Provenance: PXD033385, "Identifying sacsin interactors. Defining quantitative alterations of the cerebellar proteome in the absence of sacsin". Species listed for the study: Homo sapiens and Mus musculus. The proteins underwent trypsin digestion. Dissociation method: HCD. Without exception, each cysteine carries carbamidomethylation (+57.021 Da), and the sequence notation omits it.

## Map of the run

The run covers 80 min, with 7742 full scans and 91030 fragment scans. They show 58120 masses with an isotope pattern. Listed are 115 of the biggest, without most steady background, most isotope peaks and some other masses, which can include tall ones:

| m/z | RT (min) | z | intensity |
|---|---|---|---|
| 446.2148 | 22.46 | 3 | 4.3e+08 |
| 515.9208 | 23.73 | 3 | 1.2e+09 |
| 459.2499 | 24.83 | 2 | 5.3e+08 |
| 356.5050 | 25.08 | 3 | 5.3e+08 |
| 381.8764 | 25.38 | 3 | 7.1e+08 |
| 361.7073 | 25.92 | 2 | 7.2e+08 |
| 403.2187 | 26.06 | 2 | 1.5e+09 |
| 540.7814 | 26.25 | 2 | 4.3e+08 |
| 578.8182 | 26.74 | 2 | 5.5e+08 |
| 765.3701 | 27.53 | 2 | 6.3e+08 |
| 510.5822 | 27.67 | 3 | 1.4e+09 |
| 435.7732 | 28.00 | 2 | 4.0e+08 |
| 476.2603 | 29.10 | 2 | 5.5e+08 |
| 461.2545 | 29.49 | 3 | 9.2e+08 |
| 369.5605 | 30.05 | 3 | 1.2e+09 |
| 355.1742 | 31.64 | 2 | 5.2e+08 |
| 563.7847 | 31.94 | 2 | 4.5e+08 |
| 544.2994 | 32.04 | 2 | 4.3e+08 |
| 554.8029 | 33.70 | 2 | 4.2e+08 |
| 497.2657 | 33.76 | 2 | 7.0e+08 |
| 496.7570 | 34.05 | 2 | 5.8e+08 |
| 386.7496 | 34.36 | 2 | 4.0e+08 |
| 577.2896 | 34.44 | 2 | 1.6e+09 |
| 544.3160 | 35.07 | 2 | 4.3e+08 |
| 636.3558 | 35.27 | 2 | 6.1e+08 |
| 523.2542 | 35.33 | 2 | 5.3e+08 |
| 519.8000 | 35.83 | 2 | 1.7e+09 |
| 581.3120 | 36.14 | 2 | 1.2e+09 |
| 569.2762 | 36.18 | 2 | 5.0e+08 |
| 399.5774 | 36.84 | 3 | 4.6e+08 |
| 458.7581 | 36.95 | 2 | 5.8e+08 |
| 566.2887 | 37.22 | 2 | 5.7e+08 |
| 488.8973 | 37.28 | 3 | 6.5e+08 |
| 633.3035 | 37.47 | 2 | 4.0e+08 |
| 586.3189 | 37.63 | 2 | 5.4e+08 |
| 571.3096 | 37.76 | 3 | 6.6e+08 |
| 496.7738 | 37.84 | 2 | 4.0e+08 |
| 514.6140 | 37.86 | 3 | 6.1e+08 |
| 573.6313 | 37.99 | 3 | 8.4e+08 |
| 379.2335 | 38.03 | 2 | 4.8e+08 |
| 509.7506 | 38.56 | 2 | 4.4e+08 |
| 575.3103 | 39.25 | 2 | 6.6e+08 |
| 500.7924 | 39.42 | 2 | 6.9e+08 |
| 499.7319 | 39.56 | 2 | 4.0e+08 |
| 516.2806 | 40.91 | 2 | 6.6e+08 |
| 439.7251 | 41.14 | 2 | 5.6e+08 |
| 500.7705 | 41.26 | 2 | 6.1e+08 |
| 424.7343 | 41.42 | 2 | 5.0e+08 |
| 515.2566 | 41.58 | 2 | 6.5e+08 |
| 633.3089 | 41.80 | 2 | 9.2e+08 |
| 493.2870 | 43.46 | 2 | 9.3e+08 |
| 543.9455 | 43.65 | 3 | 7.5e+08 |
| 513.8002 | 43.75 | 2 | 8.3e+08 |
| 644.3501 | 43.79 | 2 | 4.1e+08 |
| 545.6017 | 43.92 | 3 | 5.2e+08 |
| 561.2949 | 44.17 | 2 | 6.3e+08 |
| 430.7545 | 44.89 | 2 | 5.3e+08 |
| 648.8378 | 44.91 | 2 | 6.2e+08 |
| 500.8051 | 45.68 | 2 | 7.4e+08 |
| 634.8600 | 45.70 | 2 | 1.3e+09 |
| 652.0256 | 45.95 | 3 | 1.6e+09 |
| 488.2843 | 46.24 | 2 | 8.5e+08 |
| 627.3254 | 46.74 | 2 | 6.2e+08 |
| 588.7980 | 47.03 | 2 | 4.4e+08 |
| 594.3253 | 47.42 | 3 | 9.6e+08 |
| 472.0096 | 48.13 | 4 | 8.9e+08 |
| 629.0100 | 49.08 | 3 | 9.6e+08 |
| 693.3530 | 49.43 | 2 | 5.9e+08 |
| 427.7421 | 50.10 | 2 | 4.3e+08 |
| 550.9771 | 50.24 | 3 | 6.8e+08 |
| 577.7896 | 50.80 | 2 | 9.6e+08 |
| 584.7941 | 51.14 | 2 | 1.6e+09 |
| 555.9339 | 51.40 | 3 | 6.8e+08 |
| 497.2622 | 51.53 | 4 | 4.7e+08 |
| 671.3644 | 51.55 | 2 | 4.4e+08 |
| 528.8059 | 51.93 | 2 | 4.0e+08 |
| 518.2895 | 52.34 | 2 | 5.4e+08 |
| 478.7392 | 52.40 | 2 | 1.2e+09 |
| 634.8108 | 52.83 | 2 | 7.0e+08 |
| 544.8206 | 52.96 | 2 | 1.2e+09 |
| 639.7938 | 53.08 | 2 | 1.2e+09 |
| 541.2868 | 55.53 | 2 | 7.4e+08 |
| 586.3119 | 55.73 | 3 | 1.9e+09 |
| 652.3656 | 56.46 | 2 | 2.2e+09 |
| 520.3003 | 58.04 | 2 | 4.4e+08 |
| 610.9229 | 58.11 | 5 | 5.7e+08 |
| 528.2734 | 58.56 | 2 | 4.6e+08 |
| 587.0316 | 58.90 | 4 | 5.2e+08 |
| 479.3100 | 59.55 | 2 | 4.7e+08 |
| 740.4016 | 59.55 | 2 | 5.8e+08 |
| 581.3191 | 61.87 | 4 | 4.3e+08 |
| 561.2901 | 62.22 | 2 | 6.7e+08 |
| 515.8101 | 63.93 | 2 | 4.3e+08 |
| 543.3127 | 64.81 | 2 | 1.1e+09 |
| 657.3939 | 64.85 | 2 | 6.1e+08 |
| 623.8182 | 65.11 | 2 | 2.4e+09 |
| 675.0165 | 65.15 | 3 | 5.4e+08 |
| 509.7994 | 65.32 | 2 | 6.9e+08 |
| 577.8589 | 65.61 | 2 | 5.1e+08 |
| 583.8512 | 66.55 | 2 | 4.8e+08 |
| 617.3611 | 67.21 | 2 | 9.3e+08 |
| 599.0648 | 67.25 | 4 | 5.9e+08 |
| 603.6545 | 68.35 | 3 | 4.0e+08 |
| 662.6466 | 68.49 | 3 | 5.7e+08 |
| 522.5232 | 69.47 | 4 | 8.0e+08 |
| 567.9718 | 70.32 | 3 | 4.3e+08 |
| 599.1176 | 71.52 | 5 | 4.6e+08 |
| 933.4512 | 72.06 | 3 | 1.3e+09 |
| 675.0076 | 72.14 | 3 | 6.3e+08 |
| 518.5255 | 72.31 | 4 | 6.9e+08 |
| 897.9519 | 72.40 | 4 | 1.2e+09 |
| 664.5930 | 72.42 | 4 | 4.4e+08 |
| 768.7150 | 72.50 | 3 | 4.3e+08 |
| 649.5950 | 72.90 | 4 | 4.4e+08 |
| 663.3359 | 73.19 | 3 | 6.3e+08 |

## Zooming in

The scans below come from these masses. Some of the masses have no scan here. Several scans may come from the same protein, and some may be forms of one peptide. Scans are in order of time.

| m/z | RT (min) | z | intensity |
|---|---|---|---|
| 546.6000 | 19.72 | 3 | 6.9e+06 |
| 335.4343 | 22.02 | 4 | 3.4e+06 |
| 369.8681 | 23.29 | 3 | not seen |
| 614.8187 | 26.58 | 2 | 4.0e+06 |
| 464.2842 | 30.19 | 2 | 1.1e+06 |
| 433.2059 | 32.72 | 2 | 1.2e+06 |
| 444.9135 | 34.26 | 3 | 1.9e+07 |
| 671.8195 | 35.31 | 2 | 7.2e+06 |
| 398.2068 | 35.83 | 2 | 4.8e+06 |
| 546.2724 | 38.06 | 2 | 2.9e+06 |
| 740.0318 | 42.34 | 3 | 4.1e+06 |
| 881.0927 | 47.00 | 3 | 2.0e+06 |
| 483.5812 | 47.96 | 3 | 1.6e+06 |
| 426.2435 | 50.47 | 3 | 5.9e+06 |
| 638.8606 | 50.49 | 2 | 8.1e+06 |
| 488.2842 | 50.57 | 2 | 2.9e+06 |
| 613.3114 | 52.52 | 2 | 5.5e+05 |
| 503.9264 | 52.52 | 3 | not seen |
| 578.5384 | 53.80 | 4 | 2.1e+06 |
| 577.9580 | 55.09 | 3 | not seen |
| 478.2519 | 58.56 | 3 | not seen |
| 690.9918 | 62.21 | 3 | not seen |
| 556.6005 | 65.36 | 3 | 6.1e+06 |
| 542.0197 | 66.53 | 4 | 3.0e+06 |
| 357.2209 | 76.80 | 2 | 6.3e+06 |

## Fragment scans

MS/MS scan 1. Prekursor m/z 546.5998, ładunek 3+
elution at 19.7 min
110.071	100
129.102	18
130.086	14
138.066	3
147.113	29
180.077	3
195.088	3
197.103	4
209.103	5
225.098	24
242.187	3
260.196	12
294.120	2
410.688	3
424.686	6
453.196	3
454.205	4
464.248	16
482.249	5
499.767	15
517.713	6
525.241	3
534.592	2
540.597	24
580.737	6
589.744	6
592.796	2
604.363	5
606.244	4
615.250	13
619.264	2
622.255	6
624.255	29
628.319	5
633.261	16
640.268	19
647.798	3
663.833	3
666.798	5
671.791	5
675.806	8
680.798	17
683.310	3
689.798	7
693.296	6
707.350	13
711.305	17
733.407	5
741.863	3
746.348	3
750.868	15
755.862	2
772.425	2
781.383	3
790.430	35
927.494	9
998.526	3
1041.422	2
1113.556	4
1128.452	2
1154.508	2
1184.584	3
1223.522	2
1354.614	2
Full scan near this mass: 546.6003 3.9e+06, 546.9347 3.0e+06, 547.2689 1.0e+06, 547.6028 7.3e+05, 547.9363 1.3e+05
Ranked matches:
  HSSAAADAHGEGSSLLK: secure
Fragment annotation: 110.071 Imm-H, 129.102 y1-H2O, 130.086 y1-NH3, 147.113 y1, 195.088 int(HG), 197.103 a2, 209.103 int(AH), 225.098 b2, 242.187 y2-H2O, 260.196 y2, 294.120 b3-H2O, 424.686 b9(2+), 453.196 b10(2+), 454.205 b5, 464.248 y9(2+), 499.767 y10(2+), 517.713 b11(2+), 525.241 b6, 540.597 prec-H2O(3+), 580.737 b13-H2O(2+), 589.744 b13(2+), 592.796 y12(2+), 604.363 y6, 622.255 b7-H2O, 624.255 b14-H2O(2+), 628.319 y13(2+), 633.261 b14(2+), 640.268 b7, 663.833 y14(2+), 680.798 b15-H2O(2+), 683.310 a8, 689.798 b15(2+), 693.296 b8-H2O, 707.350 y15(2+), 711.305 b8, 733.407 y7, 741.863 y16-H2O(2+), 746.348 b16(2+), 750.868 y16(2+), 772.425 y8-H2O, 790.430 y8, 927.494 y9, 998.526 y10, 1113.556 y11, 1184.584 y12

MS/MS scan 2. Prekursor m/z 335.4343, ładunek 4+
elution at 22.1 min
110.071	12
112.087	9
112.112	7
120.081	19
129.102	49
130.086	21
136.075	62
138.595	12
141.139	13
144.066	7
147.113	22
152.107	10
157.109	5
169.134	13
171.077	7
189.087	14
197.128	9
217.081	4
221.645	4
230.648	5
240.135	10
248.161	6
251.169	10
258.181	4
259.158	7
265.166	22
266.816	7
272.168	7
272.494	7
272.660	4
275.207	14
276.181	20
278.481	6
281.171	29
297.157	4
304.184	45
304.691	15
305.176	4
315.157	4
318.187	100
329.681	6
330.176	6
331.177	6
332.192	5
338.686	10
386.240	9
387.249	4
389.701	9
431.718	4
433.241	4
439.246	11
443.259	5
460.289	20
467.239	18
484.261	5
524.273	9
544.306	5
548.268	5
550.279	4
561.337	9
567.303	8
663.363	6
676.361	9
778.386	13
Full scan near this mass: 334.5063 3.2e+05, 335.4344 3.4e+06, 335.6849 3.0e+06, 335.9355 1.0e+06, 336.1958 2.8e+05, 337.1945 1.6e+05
Ranked matches:
  RFYT(-18.01)IDTGQKK: probable
Fragment annotation: 112.087 Imm-R-NH3, 120.081 Imm-F, 129.102 y1-H2O, 130.086 y1-NH3, 136.075 Imm-Y, 147.113 y1, 169.134 int(T(-18.01)I-CO), 189.087 int(DT-CO), 197.128 int(T(-18.01)I), 217.081 int(DT), 230.648 y4(2+), 258.181 y2-NH3, 272.168 y5-H2O(2+), 272.660 y5-NH3(2+), 275.207 y2, 276.181 a2, 281.171 y5(2+), 329.681 y6-H2O(2+), 330.176 y6-NH3(2+), 331.177 prec-NH3(4+), 338.686 y6(2+), 386.240 y3-NH3, 389.701 b6(2+), 439.246 a3, 443.259 y4-NH3, 460.289 y4, 467.239 b3, 544.306 y5-NH3, 550.279 b4, 561.337 y5, 663.363 b5, 676.361 y6, 778.386 b6

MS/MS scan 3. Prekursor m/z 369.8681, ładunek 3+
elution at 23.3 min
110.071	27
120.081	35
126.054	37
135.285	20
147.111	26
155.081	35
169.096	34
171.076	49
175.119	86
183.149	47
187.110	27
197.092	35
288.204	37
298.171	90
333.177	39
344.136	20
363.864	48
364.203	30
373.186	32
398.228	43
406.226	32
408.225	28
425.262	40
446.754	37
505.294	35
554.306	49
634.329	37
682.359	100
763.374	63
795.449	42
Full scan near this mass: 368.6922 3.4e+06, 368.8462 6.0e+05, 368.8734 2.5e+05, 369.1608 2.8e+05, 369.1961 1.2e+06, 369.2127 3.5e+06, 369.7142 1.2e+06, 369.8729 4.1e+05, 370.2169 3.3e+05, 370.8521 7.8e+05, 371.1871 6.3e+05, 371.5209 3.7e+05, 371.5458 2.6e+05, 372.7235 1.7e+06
Ranked matches:
  QSPLQEHLR: secure
Fragment annotation: 110.071 Imm-H, 175.119 y1, 288.204 y2, 298.171 y7(3+), 363.864 prec-H2O(3+), 398.228 y6(2+), 408.225 b4-H2O, 425.262 y3, 446.754 y7(2+), 554.306 y4, 682.359 y5, 795.449 y6

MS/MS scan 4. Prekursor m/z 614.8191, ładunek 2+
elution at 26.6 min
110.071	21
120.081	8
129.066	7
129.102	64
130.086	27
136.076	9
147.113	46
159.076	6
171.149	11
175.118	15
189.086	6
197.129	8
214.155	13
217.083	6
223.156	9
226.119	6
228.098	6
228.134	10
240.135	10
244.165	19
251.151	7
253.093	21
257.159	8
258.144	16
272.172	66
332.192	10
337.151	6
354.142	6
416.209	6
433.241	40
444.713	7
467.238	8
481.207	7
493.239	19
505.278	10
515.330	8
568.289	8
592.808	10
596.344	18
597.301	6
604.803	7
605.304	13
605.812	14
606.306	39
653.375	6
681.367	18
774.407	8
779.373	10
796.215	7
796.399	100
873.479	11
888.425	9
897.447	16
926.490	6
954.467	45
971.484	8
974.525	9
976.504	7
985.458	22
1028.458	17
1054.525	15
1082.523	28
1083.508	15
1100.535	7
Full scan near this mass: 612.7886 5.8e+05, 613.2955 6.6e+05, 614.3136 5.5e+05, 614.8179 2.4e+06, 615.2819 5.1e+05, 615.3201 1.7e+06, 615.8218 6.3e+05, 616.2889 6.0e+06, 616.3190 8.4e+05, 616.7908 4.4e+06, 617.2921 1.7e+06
Ranked matches:
  RFYTIDTGQK: secure
Fragment annotation: 120.081 Imm-F, 129.102 y1-H2O, 130.086 y1-NH3, 136.076 Imm-Y, 147.113 y1, 159.076 int(TG), 189.086 int(DT-CO), 217.083 int(DT), 257.159 y2-H2O, 258.144 y2-NH3, 332.192 y3, 416.209 y4-NH3, 433.241 y4, 467.238 b3, 568.289 b4, 605.812 prec-H2O(2+), 606.306 prec-NH3(2+), 653.375 a5, 681.367 b5, 779.373 b6-NH3, 796.399 b6, 897.447 b7, 954.467 b8, 1054.525 y9-H2O, 1082.523 b9

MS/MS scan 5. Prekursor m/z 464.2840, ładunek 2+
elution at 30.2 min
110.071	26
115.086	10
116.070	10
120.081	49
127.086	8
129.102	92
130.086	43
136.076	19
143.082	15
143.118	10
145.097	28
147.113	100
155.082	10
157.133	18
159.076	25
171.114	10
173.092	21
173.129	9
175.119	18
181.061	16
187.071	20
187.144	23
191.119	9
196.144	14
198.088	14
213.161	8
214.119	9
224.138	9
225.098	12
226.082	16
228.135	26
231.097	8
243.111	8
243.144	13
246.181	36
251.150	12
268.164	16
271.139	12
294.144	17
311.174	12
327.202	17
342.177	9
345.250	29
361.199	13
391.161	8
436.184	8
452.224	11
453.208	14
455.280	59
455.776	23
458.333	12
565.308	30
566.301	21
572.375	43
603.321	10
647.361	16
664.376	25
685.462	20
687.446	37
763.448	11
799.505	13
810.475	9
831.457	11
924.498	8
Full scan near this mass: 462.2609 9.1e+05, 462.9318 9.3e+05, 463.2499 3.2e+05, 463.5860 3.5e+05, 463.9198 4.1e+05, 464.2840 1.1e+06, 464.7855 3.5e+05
Ranked matches:
  QNINIVVK: secure
Fragment annotation: 129.102 y1-H2O, 130.086 y1-NH3, 147.113 y1, 213.161 int(IV), 225.098 b2-H2O, 226.082 b2-NH3, 228.135 int(NI), 243.111 b2, 246.181 y2, 327.202 int(NIV), 342.177 int(NIN), 345.250 y3, 452.224 b4-H2O, 453.208 b4-NH3, 455.280 prec-H2O(2+), 455.776 prec-NH3(2+), 458.333 y4, 565.308 b5-H2O, 566.301 b5-NH3, 572.375 y5, 664.376 b6-H2O, 685.462 y6, 763.448 b7-H2O, 799.505 y7

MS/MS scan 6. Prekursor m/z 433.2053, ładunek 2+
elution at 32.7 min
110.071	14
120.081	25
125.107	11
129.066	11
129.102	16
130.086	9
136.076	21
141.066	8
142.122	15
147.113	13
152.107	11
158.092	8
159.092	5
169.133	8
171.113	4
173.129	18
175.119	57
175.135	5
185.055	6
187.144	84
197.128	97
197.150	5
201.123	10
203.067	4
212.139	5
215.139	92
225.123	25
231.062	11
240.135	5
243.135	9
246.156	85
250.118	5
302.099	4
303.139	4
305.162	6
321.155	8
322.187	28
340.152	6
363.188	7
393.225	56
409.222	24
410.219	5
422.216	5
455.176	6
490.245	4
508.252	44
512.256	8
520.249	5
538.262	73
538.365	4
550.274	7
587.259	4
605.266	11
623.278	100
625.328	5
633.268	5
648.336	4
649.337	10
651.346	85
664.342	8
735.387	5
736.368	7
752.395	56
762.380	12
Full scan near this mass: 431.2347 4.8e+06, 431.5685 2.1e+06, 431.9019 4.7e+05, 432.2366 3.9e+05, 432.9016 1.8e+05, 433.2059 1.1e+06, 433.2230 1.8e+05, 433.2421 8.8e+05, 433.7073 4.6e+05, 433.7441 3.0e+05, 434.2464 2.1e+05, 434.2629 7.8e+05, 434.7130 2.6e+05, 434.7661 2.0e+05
Ranked matches:
  ELDDAFR: secure
Fragment annotation: 120.081 Imm-F, 158.092 y1-NH3, 175.119 y1, 215.139 a2, 225.123 b2-H2O, 243.135 b2, 302.099 int(DDA), 303.139 y5-H2O(2+), 305.162 y2-NH3, 322.187 y2, 340.152 b3-H2O, 393.225 y3, 455.176 b4-H2O, 490.245 y4-H2O, 508.252 y4, 605.266 y5-H2O, 623.278 y5, 736.368 y6

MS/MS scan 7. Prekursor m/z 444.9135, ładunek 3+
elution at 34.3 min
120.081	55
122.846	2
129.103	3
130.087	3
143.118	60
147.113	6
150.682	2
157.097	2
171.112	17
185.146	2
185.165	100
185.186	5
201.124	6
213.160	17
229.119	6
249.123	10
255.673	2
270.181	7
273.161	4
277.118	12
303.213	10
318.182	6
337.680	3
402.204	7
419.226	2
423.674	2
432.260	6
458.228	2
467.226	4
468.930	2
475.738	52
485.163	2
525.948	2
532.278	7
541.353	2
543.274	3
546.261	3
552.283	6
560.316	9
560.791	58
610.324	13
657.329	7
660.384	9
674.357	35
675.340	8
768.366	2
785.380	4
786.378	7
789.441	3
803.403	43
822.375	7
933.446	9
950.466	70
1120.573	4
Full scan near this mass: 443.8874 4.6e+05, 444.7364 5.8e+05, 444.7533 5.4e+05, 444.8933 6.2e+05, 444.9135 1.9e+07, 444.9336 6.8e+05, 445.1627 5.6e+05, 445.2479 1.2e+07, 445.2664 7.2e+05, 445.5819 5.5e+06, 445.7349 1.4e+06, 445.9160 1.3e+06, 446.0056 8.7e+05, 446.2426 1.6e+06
Ranked matches:
  LVGIFENQERK: secure
Fragment annotation: 120.081 Imm-F, 129.103 y1-H2O, 130.087 y1-NH3, 143.118 int(GI-CO), 147.113 y1, 157.097 int(VG), 171.112 int(GI), 185.165 a2, 213.160 b2, 249.123 int(FE-CO), 270.181 b3, 277.118 int(FE), 303.213 y2, 318.182 int(GIF), 337.680 y5(2+), 402.204 y6(2+), 432.260 y3, 467.226 y7-NH3(2+), 475.738 y7(2+), 532.278 y8(2+), 552.283 y9-NH3(2+), 560.316 y4, 560.791 y9(2+), 610.324 y10(2+), 657.329 y5-NH3, 674.357 y5, 785.380 y6-H2O, 786.378 y6-NH3, 803.403 y6, 933.446 y7-NH3, 950.466 y7, 1120.573 y9

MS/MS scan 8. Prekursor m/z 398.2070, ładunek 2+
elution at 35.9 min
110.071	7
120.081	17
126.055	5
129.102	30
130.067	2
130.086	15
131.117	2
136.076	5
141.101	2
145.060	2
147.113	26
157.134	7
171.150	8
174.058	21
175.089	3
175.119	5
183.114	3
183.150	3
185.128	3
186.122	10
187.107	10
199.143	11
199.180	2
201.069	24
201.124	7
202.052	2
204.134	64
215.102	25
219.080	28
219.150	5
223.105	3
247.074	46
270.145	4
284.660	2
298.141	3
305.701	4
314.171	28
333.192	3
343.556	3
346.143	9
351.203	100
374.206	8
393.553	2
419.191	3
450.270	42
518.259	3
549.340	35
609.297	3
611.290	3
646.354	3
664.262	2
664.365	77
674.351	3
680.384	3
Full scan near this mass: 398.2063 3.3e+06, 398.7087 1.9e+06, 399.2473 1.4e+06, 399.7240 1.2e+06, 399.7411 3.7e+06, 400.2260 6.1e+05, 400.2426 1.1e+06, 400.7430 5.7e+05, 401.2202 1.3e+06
Ranked matches:
  MDVVFGK: secure
Fragment annotation: 120.081 Imm-F, 129.102 y1-H2O, 130.086 y1-NH3, 147.113 y1, 171.150 int(VV-CO), 186.122 y2-H2O, 187.107 y2-NH3, 199.143 int(VV), 204.134 y2, 215.102 int(DV), 219.080 a2, 247.074 b2, 314.171 int(DVV), 333.192 y3-H2O, 346.143 b3, 351.203 y3, 450.270 y4, 549.340 y5, 646.354 y6-H2O, 664.365 y6

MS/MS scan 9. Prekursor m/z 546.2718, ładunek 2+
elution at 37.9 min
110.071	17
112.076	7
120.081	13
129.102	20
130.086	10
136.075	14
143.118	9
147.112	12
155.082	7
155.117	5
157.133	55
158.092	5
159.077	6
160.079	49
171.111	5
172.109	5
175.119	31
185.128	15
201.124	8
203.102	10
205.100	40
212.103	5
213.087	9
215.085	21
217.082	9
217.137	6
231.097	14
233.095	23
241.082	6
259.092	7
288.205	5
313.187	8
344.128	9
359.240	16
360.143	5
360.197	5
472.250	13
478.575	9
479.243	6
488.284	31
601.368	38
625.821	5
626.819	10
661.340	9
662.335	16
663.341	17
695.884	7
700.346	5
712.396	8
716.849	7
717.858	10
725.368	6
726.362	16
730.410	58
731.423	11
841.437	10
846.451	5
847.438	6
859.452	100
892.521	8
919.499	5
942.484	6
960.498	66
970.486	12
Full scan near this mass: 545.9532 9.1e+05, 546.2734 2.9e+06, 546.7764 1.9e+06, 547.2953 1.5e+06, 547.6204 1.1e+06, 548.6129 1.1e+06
Ranked matches:
  MTEELEALR: secure
Fragment annotation: 157.133 int(AL-CO), 158.092 y1-NH3, 175.119 y1, 185.128 int(AL), 203.102 int(TE-CO), 205.100 a2, 213.087 int(TE-H2O), 215.085 b2-H2O, 231.097 int(TE), 233.095 b2, 241.082 int(EE-H2O), 259.092 int(EE), 288.205 y2, 344.128 b3-H2O, 359.240 y3, 360.143 int(TEE), 488.284 y4, 601.368 y5, 712.396 y6-H2O, 730.410 y6, 841.437 y7-H2O, 859.452 y7, 942.484 y8-H2O, 960.498 y8

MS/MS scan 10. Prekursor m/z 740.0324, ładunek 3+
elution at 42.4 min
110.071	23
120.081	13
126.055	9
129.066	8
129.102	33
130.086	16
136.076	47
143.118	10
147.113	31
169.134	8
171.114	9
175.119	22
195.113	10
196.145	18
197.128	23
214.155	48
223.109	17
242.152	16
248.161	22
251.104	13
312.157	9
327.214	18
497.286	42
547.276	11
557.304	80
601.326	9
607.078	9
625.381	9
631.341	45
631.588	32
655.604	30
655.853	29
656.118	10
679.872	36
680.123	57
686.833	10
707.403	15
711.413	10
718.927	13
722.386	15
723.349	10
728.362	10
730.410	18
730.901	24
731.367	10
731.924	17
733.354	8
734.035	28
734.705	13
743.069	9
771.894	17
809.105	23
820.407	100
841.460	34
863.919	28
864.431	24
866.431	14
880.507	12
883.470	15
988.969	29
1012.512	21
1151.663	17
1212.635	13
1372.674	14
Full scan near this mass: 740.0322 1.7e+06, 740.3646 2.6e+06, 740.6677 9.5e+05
Ranked matches:
  QISYSPGICSIEHQQEITK: secure
Fragment annotation: 110.071 Imm-H, 129.102 y1-H2O, 130.086 y1-NH3, 136.076 Imm-Y, 147.113 y1, 214.155 a2, 242.152 b2, 248.161 y2, 312.157 b3-NH3, 601.326 y5-NH3, 686.833 y11(2+), 733.354 b7, 734.035 prec-H2O(3+), 771.894 y13(2+), 820.407 y14(2+), 863.919 y15(2+), 866.431 y7-NH3, 883.470 y7, 988.969 y17(2+), 1012.512 y8, 1212.635 y10, 1372.674 y11

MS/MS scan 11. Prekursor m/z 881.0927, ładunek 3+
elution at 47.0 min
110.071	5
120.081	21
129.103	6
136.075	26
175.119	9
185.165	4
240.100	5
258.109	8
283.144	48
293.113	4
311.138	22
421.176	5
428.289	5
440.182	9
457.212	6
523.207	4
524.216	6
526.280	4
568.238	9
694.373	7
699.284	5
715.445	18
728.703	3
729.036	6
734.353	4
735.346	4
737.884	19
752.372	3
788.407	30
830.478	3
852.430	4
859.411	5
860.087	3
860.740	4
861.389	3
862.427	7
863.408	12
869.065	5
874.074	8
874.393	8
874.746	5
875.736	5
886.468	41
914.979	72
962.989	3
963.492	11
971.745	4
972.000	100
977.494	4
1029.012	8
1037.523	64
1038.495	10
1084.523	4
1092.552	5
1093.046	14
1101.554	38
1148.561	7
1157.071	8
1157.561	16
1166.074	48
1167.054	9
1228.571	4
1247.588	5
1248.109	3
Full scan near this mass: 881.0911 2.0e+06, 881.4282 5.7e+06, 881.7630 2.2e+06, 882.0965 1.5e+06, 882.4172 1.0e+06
Ranked matches:
  FYEQMNGPVTSGSRQEN(+0.98)GASVILR: secure
Fragment annotation: 120.081 Imm-F, 136.075 Imm-Y, 175.119 y1, 240.100 int(EQ-H2O), 258.109 int(EQ), 283.144 a2, 293.113 int(YE), 311.138 b2, 440.182 b3, 568.238 b4, 694.373 y13(2+), 699.284 b5, 715.445 y7, 737.884 y14(2+), 788.407 y15(2+), 830.478 y8, 886.468 y17(2+), 914.979 y18(2+), 962.989 y19-H2O(2+), 963.492 y19-NH3(2+), 972.000 y19(2+), 1029.012 y20-NH3(2+), 1037.523 y20(2+), 1092.552 y21-H2O(2+), 1093.046 y21-NH3(2+), 1101.554 y21(2+), 1157.071 y22-H2O(2+), 1157.561 y22-NH3(2+), 1166.074 y22(2+), 1247.588 y23(2+)

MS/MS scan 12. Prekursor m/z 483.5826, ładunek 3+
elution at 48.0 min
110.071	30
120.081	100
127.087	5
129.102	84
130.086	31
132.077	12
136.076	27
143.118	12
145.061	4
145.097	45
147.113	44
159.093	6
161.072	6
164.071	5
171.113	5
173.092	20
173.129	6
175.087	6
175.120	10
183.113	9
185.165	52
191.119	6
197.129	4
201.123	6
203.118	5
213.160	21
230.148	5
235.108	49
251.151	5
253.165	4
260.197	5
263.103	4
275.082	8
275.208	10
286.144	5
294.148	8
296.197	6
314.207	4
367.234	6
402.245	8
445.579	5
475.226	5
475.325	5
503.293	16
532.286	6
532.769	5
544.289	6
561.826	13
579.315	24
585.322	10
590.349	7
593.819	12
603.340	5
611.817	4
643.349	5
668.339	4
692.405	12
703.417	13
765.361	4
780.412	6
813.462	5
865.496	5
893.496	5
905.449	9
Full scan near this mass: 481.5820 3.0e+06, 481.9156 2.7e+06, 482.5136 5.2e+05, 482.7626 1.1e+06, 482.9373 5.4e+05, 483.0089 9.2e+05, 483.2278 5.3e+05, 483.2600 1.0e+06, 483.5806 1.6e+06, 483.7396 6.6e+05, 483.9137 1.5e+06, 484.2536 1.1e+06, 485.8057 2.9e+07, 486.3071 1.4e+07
Ranked matches:
  DFLRPFEHIM(+15.99)K: secure
Fragment annotation: 110.071 Imm-H, 120.081 Imm-F, 129.102 y1-H2O, 130.086 y1-NH3, 147.113 y1, 230.148 y2-CH4SO, 235.108 a2, 263.103 b2, 294.148 y2, 532.286 b4, 544.289 y4, 561.826 y9-CH4SO(2+), 593.819 y9(2+), 905.449 b7

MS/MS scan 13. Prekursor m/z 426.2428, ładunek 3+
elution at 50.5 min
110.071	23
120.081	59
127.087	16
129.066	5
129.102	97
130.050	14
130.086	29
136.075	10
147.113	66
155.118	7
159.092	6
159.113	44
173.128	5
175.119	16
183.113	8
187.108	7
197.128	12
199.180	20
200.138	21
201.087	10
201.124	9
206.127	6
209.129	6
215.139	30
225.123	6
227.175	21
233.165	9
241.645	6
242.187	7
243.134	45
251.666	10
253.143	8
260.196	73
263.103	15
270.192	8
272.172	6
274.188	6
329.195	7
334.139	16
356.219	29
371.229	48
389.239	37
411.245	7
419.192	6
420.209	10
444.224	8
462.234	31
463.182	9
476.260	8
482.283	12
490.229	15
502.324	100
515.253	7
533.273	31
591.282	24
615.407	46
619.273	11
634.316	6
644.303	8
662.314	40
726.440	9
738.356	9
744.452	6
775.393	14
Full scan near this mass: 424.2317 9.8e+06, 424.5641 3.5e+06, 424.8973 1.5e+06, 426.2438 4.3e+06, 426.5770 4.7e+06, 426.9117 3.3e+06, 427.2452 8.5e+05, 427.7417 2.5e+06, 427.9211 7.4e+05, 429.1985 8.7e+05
Ranked matches:
  AKFDAELLEIK: secure
Fragment annotation: 120.081 Imm-F, 129.102 y1-H2O, 130.086 y1-NH3, 147.113 y1, 183.113 b2-NH3, 199.180 int(LL-CO), 200.138 b2, 201.087 int(AE), 215.139 int(EL-CO), 225.123 int(EL-H2O), 227.175 int(LL), 242.187 y2-H2O, 243.134 int(EL), 251.666 y4(2+), 260.196 y2, 263.103 int(FD), 329.195 b3-H2O, 334.139 int(FDA), 356.219 int(ELL), 371.229 y3-H2O, 389.239 y3, 444.224 b4-H2O, 462.234 b4, 463.182 int(FDAE), 502.324 y4, 533.273 b5, 615.407 y5, 634.316 a6, 644.303 b6-H2O, 662.314 b6, 726.440 y6-H2O, 744.452 y6, 775.393 b7

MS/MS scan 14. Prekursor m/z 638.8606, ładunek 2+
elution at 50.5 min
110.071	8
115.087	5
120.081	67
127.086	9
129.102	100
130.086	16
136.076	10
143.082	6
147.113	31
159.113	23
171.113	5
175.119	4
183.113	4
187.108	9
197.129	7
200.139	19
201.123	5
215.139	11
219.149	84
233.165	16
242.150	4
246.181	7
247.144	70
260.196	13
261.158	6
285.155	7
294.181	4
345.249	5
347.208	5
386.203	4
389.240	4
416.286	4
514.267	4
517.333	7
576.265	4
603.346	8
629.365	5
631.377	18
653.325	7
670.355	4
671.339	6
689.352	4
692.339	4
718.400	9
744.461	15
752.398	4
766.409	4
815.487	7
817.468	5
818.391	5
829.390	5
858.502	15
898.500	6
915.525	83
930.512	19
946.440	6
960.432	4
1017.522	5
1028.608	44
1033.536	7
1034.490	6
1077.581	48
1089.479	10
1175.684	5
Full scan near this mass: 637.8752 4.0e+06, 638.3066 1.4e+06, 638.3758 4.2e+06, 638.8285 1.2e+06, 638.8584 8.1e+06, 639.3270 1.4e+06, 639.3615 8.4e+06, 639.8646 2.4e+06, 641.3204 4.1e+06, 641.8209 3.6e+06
Same neutral mass as scan 13, at another charge and at about the same time. Recurring here: that scan's b2, y1, y2 and y3.
Ranked matches:
  AKFDAELLEIK: secure
Fragment annotation: 120.081 Imm-F, 129.102 y1-H2O, 130.086 y1-NH3, 147.113 y1, 183.113 b2-NH3, 200.139 b2, 260.196 y2, 347.208 b3, 389.240 y3, 603.346 y10(2+), 815.487 y7, 930.512 y8, 1017.522 b9, 1077.581 y9
Another precursor seems to contribute: VFIGNLNTAVVK (2+), giving 246.181 y2, 247.144 b2, 345.249 y3, 416.286 y4, 517.333 y5, 631.377 y6, 744.461 y7, 858.502 y8, 915.525 y9, 1028.608 y10, 1175.684 y11

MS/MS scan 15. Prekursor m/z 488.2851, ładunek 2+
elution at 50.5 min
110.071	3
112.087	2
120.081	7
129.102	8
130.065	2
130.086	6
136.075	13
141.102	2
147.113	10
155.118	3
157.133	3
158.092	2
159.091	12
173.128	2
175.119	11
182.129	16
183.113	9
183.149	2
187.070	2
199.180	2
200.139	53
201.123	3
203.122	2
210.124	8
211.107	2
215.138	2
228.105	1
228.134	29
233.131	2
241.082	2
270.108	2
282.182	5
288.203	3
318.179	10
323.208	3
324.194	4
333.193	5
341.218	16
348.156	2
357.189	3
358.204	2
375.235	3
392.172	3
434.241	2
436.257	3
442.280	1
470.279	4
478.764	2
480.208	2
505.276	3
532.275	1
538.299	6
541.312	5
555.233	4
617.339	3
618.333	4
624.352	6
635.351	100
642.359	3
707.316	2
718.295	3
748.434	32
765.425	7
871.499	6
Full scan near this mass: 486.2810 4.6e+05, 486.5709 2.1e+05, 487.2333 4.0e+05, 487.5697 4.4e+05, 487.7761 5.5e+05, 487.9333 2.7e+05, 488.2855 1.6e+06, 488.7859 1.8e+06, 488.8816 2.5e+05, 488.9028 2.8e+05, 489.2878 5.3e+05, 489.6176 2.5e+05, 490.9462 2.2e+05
Ranked matches:
  NLLPYSLR: secure
Fragment annotation: 112.087 Imm-R-NH3, 136.075 Imm-Y, 158.092 y1-NH3, 173.128 int(SL-CO), 175.119 y1, 183.113 int(SL-H2O), 200.139 a2, 201.123 int(SL), 210.124 b2-H2O, 211.107 b2-NH3, 228.134 b2, 288.203 y2, 318.179 y5(2+), 323.208 b3-H2O, 324.194 b3-NH3, 341.218 b3, 348.156 int(PYS), 358.204 y3-NH3, 375.235 y3, 538.299 y4, 617.339 y5-H2O, 635.351 y5, 748.434 y6

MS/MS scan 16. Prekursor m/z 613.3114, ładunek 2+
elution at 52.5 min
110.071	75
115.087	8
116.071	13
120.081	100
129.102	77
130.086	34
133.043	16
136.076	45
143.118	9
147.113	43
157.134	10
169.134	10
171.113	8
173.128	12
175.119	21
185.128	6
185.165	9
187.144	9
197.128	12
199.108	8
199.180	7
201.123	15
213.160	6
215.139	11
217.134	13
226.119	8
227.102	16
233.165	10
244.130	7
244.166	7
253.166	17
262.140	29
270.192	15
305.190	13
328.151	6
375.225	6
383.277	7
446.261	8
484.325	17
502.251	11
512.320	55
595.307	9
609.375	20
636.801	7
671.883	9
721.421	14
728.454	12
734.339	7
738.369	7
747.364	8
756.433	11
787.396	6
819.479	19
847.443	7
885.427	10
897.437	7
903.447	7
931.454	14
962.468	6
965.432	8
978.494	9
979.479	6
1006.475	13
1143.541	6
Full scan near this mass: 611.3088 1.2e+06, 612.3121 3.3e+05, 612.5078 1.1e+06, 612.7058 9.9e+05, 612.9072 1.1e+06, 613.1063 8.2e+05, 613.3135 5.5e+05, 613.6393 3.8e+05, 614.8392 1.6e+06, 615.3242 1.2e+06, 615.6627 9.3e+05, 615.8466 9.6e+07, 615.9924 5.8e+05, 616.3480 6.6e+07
Ranked matches: none found

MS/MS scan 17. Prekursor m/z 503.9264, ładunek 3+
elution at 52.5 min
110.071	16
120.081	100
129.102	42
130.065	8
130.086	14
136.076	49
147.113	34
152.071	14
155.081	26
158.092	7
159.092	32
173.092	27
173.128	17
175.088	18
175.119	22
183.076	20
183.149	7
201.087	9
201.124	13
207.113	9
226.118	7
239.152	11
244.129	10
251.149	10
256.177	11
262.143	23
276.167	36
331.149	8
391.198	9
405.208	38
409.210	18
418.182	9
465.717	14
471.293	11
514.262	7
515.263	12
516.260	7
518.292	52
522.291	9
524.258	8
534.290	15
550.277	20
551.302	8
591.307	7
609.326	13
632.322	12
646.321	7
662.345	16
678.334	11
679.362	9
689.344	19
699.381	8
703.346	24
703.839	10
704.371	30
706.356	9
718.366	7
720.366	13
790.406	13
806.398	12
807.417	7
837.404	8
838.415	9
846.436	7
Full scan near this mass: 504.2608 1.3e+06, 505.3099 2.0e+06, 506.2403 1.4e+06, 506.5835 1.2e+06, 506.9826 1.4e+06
Ranked matches:
  VRFM(+15.99)QQWLETR: secure
Fragment annotation: 120.081 b2-NH3(2+), 158.092 y1-NH3, 159.092 Imm-W, 175.119 y1, 239.152 b2-NH3, 256.177 b2, 276.167 y2, 405.208 y3, 518.292 y4, 550.277 b4, 678.334 b5, 704.371 y5, 806.398 b6

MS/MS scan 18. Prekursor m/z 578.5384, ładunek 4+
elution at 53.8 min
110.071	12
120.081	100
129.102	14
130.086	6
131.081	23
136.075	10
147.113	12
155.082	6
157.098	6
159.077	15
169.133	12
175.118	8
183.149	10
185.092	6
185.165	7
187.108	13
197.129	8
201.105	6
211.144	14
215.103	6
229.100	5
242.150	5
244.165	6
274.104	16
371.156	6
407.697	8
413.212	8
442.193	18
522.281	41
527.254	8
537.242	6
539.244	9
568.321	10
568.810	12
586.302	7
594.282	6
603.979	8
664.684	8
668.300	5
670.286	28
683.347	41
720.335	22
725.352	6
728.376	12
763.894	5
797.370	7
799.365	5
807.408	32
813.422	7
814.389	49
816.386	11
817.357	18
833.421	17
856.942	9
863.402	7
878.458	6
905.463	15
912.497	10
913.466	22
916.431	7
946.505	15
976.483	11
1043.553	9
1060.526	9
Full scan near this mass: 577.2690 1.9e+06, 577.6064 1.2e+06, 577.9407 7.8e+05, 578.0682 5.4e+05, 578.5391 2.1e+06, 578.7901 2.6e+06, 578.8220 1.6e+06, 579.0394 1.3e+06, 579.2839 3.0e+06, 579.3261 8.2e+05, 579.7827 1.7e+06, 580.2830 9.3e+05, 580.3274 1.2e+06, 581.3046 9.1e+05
Ranked matches:
  SADVEPVSASAAHILGEVCRDK: probable
Fragment annotation: 110.071 Imm-H, 129.102 y1-H2O, 130.086 y1-NH3, 131.081 a2, 147.113 y1, 159.077 b2, 274.104 b3, 603.979 y17(3+), 728.376 y13(2+), 763.894 y14(2+), 807.408 y15(2+), 856.942 y16(2+), 863.402 y7, 905.463 y17(2+), 976.483 y8

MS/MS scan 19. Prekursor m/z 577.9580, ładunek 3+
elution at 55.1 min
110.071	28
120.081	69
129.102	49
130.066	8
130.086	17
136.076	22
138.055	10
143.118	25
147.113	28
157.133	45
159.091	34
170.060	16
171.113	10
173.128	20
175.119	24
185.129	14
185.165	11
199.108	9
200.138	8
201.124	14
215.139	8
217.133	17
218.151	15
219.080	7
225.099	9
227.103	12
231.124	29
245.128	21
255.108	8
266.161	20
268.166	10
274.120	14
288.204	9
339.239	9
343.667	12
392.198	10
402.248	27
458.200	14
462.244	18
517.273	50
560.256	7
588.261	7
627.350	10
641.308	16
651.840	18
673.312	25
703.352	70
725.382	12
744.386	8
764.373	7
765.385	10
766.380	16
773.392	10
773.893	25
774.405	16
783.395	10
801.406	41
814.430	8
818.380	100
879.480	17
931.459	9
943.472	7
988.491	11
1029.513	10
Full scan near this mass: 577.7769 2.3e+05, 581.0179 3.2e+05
Ranked matches:
  KHPFFSGIDWDNIR: secure
Fragment annotation: 110.071 Imm-H, 120.081 Imm-F, 143.118 int(GI-CO), 159.091 Imm-W, 171.113 int(GI), 175.119 y1, 217.133 int(PF-CO), 245.128 int(PF), 266.161 b2, 288.204 y2, 343.667 y5-NH3(2+), 392.198 b7-H2O(2+), 402.248 y3, 517.273 y4, 703.352 y5, 744.386 b6, 783.395 b7-H2O, 801.406 b7, 818.380 y6, 931.459 y7, 988.491 y8, 1029.513 b9

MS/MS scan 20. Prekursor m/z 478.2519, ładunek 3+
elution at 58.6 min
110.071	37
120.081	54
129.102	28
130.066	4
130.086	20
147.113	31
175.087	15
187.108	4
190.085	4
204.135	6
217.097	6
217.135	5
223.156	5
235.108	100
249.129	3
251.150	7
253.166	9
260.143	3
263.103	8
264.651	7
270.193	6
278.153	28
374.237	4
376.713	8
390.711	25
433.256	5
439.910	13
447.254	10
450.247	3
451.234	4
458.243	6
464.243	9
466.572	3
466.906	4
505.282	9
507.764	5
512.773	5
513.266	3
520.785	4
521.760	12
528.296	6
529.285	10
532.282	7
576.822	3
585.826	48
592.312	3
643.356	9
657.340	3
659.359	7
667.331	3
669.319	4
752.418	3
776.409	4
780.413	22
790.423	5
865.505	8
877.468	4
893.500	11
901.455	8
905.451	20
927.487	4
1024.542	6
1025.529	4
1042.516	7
Against scan 12, the neutral mass is about 15.99 Da lighter. The peaks in common include scan 12's b2, b7 and y1. Shifted by that mass, divided by the ion's charge: that scan's y2 to 278.153, y4 to 528.296, y9(2+) to 585.826.
Ranked matches:
  DFLRPFEHIMK: secure
Fragment annotation: 110.071 Imm-H, 120.081 Imm-F, 129.102 y1-H2O, 130.086 y1-NH3, 147.113 y1, 223.156 int(HI-CO), 235.108 a2, 251.150 int(HI), 260.143 y2-H2O, 263.103 b2, 264.651 y4(2+), 270.193 int(LR), 278.153 y2, 439.910 y10(3+), 451.234 y7(2+), 521.760 b8(2+), 528.296 y4, 529.285 y8(2+), 576.822 y9-H2O(2+), 585.826 y9(2+), 657.340 y5, 659.359 y10(2+), 776.409 b6, 901.455 y7, 905.451 b7, 1042.516 b8

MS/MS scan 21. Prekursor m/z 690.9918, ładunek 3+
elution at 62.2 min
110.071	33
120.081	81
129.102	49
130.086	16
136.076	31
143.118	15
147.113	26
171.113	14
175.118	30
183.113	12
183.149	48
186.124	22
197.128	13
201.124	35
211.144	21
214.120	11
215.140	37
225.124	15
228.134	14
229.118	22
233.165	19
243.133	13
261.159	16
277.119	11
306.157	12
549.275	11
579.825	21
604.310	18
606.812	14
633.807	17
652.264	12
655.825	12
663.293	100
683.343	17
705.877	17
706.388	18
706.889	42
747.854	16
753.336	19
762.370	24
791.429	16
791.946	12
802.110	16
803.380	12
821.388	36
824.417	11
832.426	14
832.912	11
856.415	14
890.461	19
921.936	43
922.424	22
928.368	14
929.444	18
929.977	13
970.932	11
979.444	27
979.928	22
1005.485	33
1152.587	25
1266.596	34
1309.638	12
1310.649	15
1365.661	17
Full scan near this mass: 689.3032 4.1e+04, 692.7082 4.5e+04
Ranked matches:
  LDSNFEVNFDKVPMEMR: secure
Fragment annotation: 120.081 Imm-F, 175.118 y1, 201.124 a2, 229.118 b2, 306.157 y2, 633.807 y10(2+), 663.293 y5, 683.343 y11(2+), 747.854 y12(2+), 762.370 y6, 821.388 y13(2+), 890.461 y7, 921.936 y15(2+), 970.932 y16-NH3(2+), 979.444 y16(2+), 1005.485 y8, 1266.596 y10, 1365.661 y11

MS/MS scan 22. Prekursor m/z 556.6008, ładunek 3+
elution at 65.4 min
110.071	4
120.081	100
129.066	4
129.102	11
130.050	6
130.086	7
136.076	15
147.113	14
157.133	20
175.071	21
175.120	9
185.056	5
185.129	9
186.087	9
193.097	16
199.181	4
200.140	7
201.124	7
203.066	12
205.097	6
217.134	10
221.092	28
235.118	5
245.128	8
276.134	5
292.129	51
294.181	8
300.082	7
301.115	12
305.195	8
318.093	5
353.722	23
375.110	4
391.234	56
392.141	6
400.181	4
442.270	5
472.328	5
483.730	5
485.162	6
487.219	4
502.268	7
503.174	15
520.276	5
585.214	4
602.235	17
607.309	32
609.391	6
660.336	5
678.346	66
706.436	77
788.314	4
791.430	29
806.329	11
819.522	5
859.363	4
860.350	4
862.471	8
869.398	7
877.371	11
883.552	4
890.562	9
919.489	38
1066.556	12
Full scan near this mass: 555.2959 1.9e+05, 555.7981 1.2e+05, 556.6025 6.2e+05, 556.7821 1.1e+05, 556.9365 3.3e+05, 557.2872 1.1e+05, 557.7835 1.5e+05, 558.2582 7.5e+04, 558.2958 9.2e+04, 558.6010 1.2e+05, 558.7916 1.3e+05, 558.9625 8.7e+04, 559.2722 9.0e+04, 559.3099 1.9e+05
Ranked matches:
  DSDGQVFGALASEPFK: secure
Fragment annotation: 120.081 Imm-F, 129.066 int(GA), 129.102 y1-H2O, 130.086 y1-NH3, 147.113 y1, 157.133 int(AL-CO), 175.071 a2, 185.056 b2-H2O, 185.129 int(AL), 186.087 int(GQ), 203.066 b2, 205.097 int(FG), 217.134 int(PF-CO), 245.128 int(PF), 276.134 int(FGA), 294.181 y2, 300.082 b3-H2O, 301.115 int(DGQ), 318.093 b3, 375.110 b4, 391.234 y3, 400.181 int(DGQV), 485.162 b5-H2O, 502.268 y4-H2O, 503.174 b5, 520.276 y4, 585.214 b6-NH3, 602.235 b6, 607.309 y5, 660.336 y6-H2O, 678.346 y6, 788.314 b8-H2O, 791.430 y7, 806.329 b8, 859.363 b9-H2O, 860.350 b9-NH3, 862.471 y8, 877.371 b9, 919.489 y9, 1066.556 y10

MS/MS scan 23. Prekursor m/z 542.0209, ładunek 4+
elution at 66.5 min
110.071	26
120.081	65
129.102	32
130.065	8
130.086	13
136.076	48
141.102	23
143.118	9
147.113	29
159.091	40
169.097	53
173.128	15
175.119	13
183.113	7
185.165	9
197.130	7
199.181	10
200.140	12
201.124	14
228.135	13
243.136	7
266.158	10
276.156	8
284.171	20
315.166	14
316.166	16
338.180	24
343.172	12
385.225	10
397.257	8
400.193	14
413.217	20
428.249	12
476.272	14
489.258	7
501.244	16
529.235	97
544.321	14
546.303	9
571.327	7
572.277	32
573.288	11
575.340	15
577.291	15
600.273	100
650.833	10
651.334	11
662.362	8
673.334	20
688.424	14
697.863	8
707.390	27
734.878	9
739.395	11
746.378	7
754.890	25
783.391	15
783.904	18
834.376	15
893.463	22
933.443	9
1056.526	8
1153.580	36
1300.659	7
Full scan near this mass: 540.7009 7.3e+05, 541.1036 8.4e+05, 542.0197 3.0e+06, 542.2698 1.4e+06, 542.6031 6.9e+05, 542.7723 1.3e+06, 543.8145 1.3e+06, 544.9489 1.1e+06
Ranked matches:
  RAN(+0.98)GEAPPAFPYWYFLHK: secure
Fragment annotation: 110.071 Imm-H, 120.081 Imm-F, 129.102 y1-H2O, 130.086 y1-NH3, 136.076 Imm-Y, 141.102 int(AP-CO), 147.113 y1, 159.091 Imm-W, 169.097 int(AP), 266.158 y2-H2O, 284.171 y2, 316.166 int(PAF), 343.172 b3, 397.257 y3, 400.193 b4, 413.217 int(PPAF), 501.244 a5, 529.235 b5, 544.321 y4, 572.277 a6, 577.291 y8(2+), 600.273 b6, 650.833 y9(2+), 651.334 y9(2+) 13C, 673.334 int(PPAFPY), 707.390 y5, 734.878 y11(2+), 783.391 y12(2+), 893.463 y6, 1056.526 y7, 1153.580 y8, 1300.659 y9

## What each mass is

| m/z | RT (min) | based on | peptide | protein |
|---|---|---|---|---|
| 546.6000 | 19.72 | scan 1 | HSSAAADAHGEGSSLLK | Oxr1 |
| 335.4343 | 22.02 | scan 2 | RFYT(-18.01)IDTGQKK | Oxr1 |
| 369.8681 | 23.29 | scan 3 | QSPLQEHLR | Commd4 |
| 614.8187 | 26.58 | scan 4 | RFYTIDTGQK | Oxr1 |
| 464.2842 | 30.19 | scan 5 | QNINIVVK | Vps13c |
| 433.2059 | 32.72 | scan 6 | ELDDAFR | Cdc42bpa (or a close relative) |
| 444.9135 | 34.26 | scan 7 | LVGIFENQERK | Small ribosomal subunit protein eS10 (A0A3B2W864) |
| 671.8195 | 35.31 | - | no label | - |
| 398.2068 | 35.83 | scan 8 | MDVVFGK | Ubash3b |
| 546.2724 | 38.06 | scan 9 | MTEELEALR | Cdc42bpa (or a close relative) |
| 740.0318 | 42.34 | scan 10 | QISYSPGICSIEHQQEITK | Cdc42bpa |
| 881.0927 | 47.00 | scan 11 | FYEQMNGPVTSGSRQEN(+0.98)GASVILR | Eef1d (or a close relative) |
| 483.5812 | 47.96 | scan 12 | DFLRPFEHIM(+15.99)K | Arfgef1 (or a close relative) |
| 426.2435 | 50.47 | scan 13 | AKFDAELLEIK | Rwdd1 |
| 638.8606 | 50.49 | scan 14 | AKFDAELLEIK | Rwdd1 |
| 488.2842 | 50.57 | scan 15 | NLLPYSLR | Vps13c |
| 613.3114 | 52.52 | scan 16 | no label | - |
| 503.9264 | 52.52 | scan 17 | VRFM(+15.99)QQWLETR | Acyp1 |
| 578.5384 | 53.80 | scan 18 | SADVEPVSASAAHILGEVCRDK | Rasa3 |
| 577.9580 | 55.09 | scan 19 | KHPFFSGIDWDNIR | Cdc42bpa |
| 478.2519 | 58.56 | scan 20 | DFLRPFEHIMK | Arfgef1 (or a close relative) |
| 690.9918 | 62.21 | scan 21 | LDSNFEVNFDKVPMEMR | Vps13c |
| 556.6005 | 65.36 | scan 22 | DSDGQVFGALASEPFK | Oxr1 |
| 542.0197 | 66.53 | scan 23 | RAN(+0.98)GEAPPAFPYWYFLHK | Eef1d (or a close relative) |
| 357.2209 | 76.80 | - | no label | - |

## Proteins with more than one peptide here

- Scans 1, 2, 4 and 22: 4 peptides of Oxidation resistance protein 1 (Oxr1, Q4KMM3). These scans cover residues 69-79, 524-540 and 761-776 of its 866 residues.
- Scans 5, 15 and 21: 3 peptides of Intermembrane lipid transfer protein VPS13C (Vps13c, Q8BX70). These scans cover residues 2186-2193, 2669-2676 and 3151-3167 of its 3748 residues.
- Scans 6, 9, 10 and 19: 4 peptides of Serine/threonine-protein kinase MRCK alpha (Cdc42bpa, Q3UU96). These scans cover residues 339-352, 522-528, 670-688 and 845-853 of its 1719 residues. 2 of the peptides could also come from a close relative.
- Scans 11 and 23: 2 peptides of Isoform 3 of Elongation factor 1-delta (Eef1d, P57776-3). These scans cover residues 306-323 and 404-427 of its 660 residues. Each could also come from a close relative.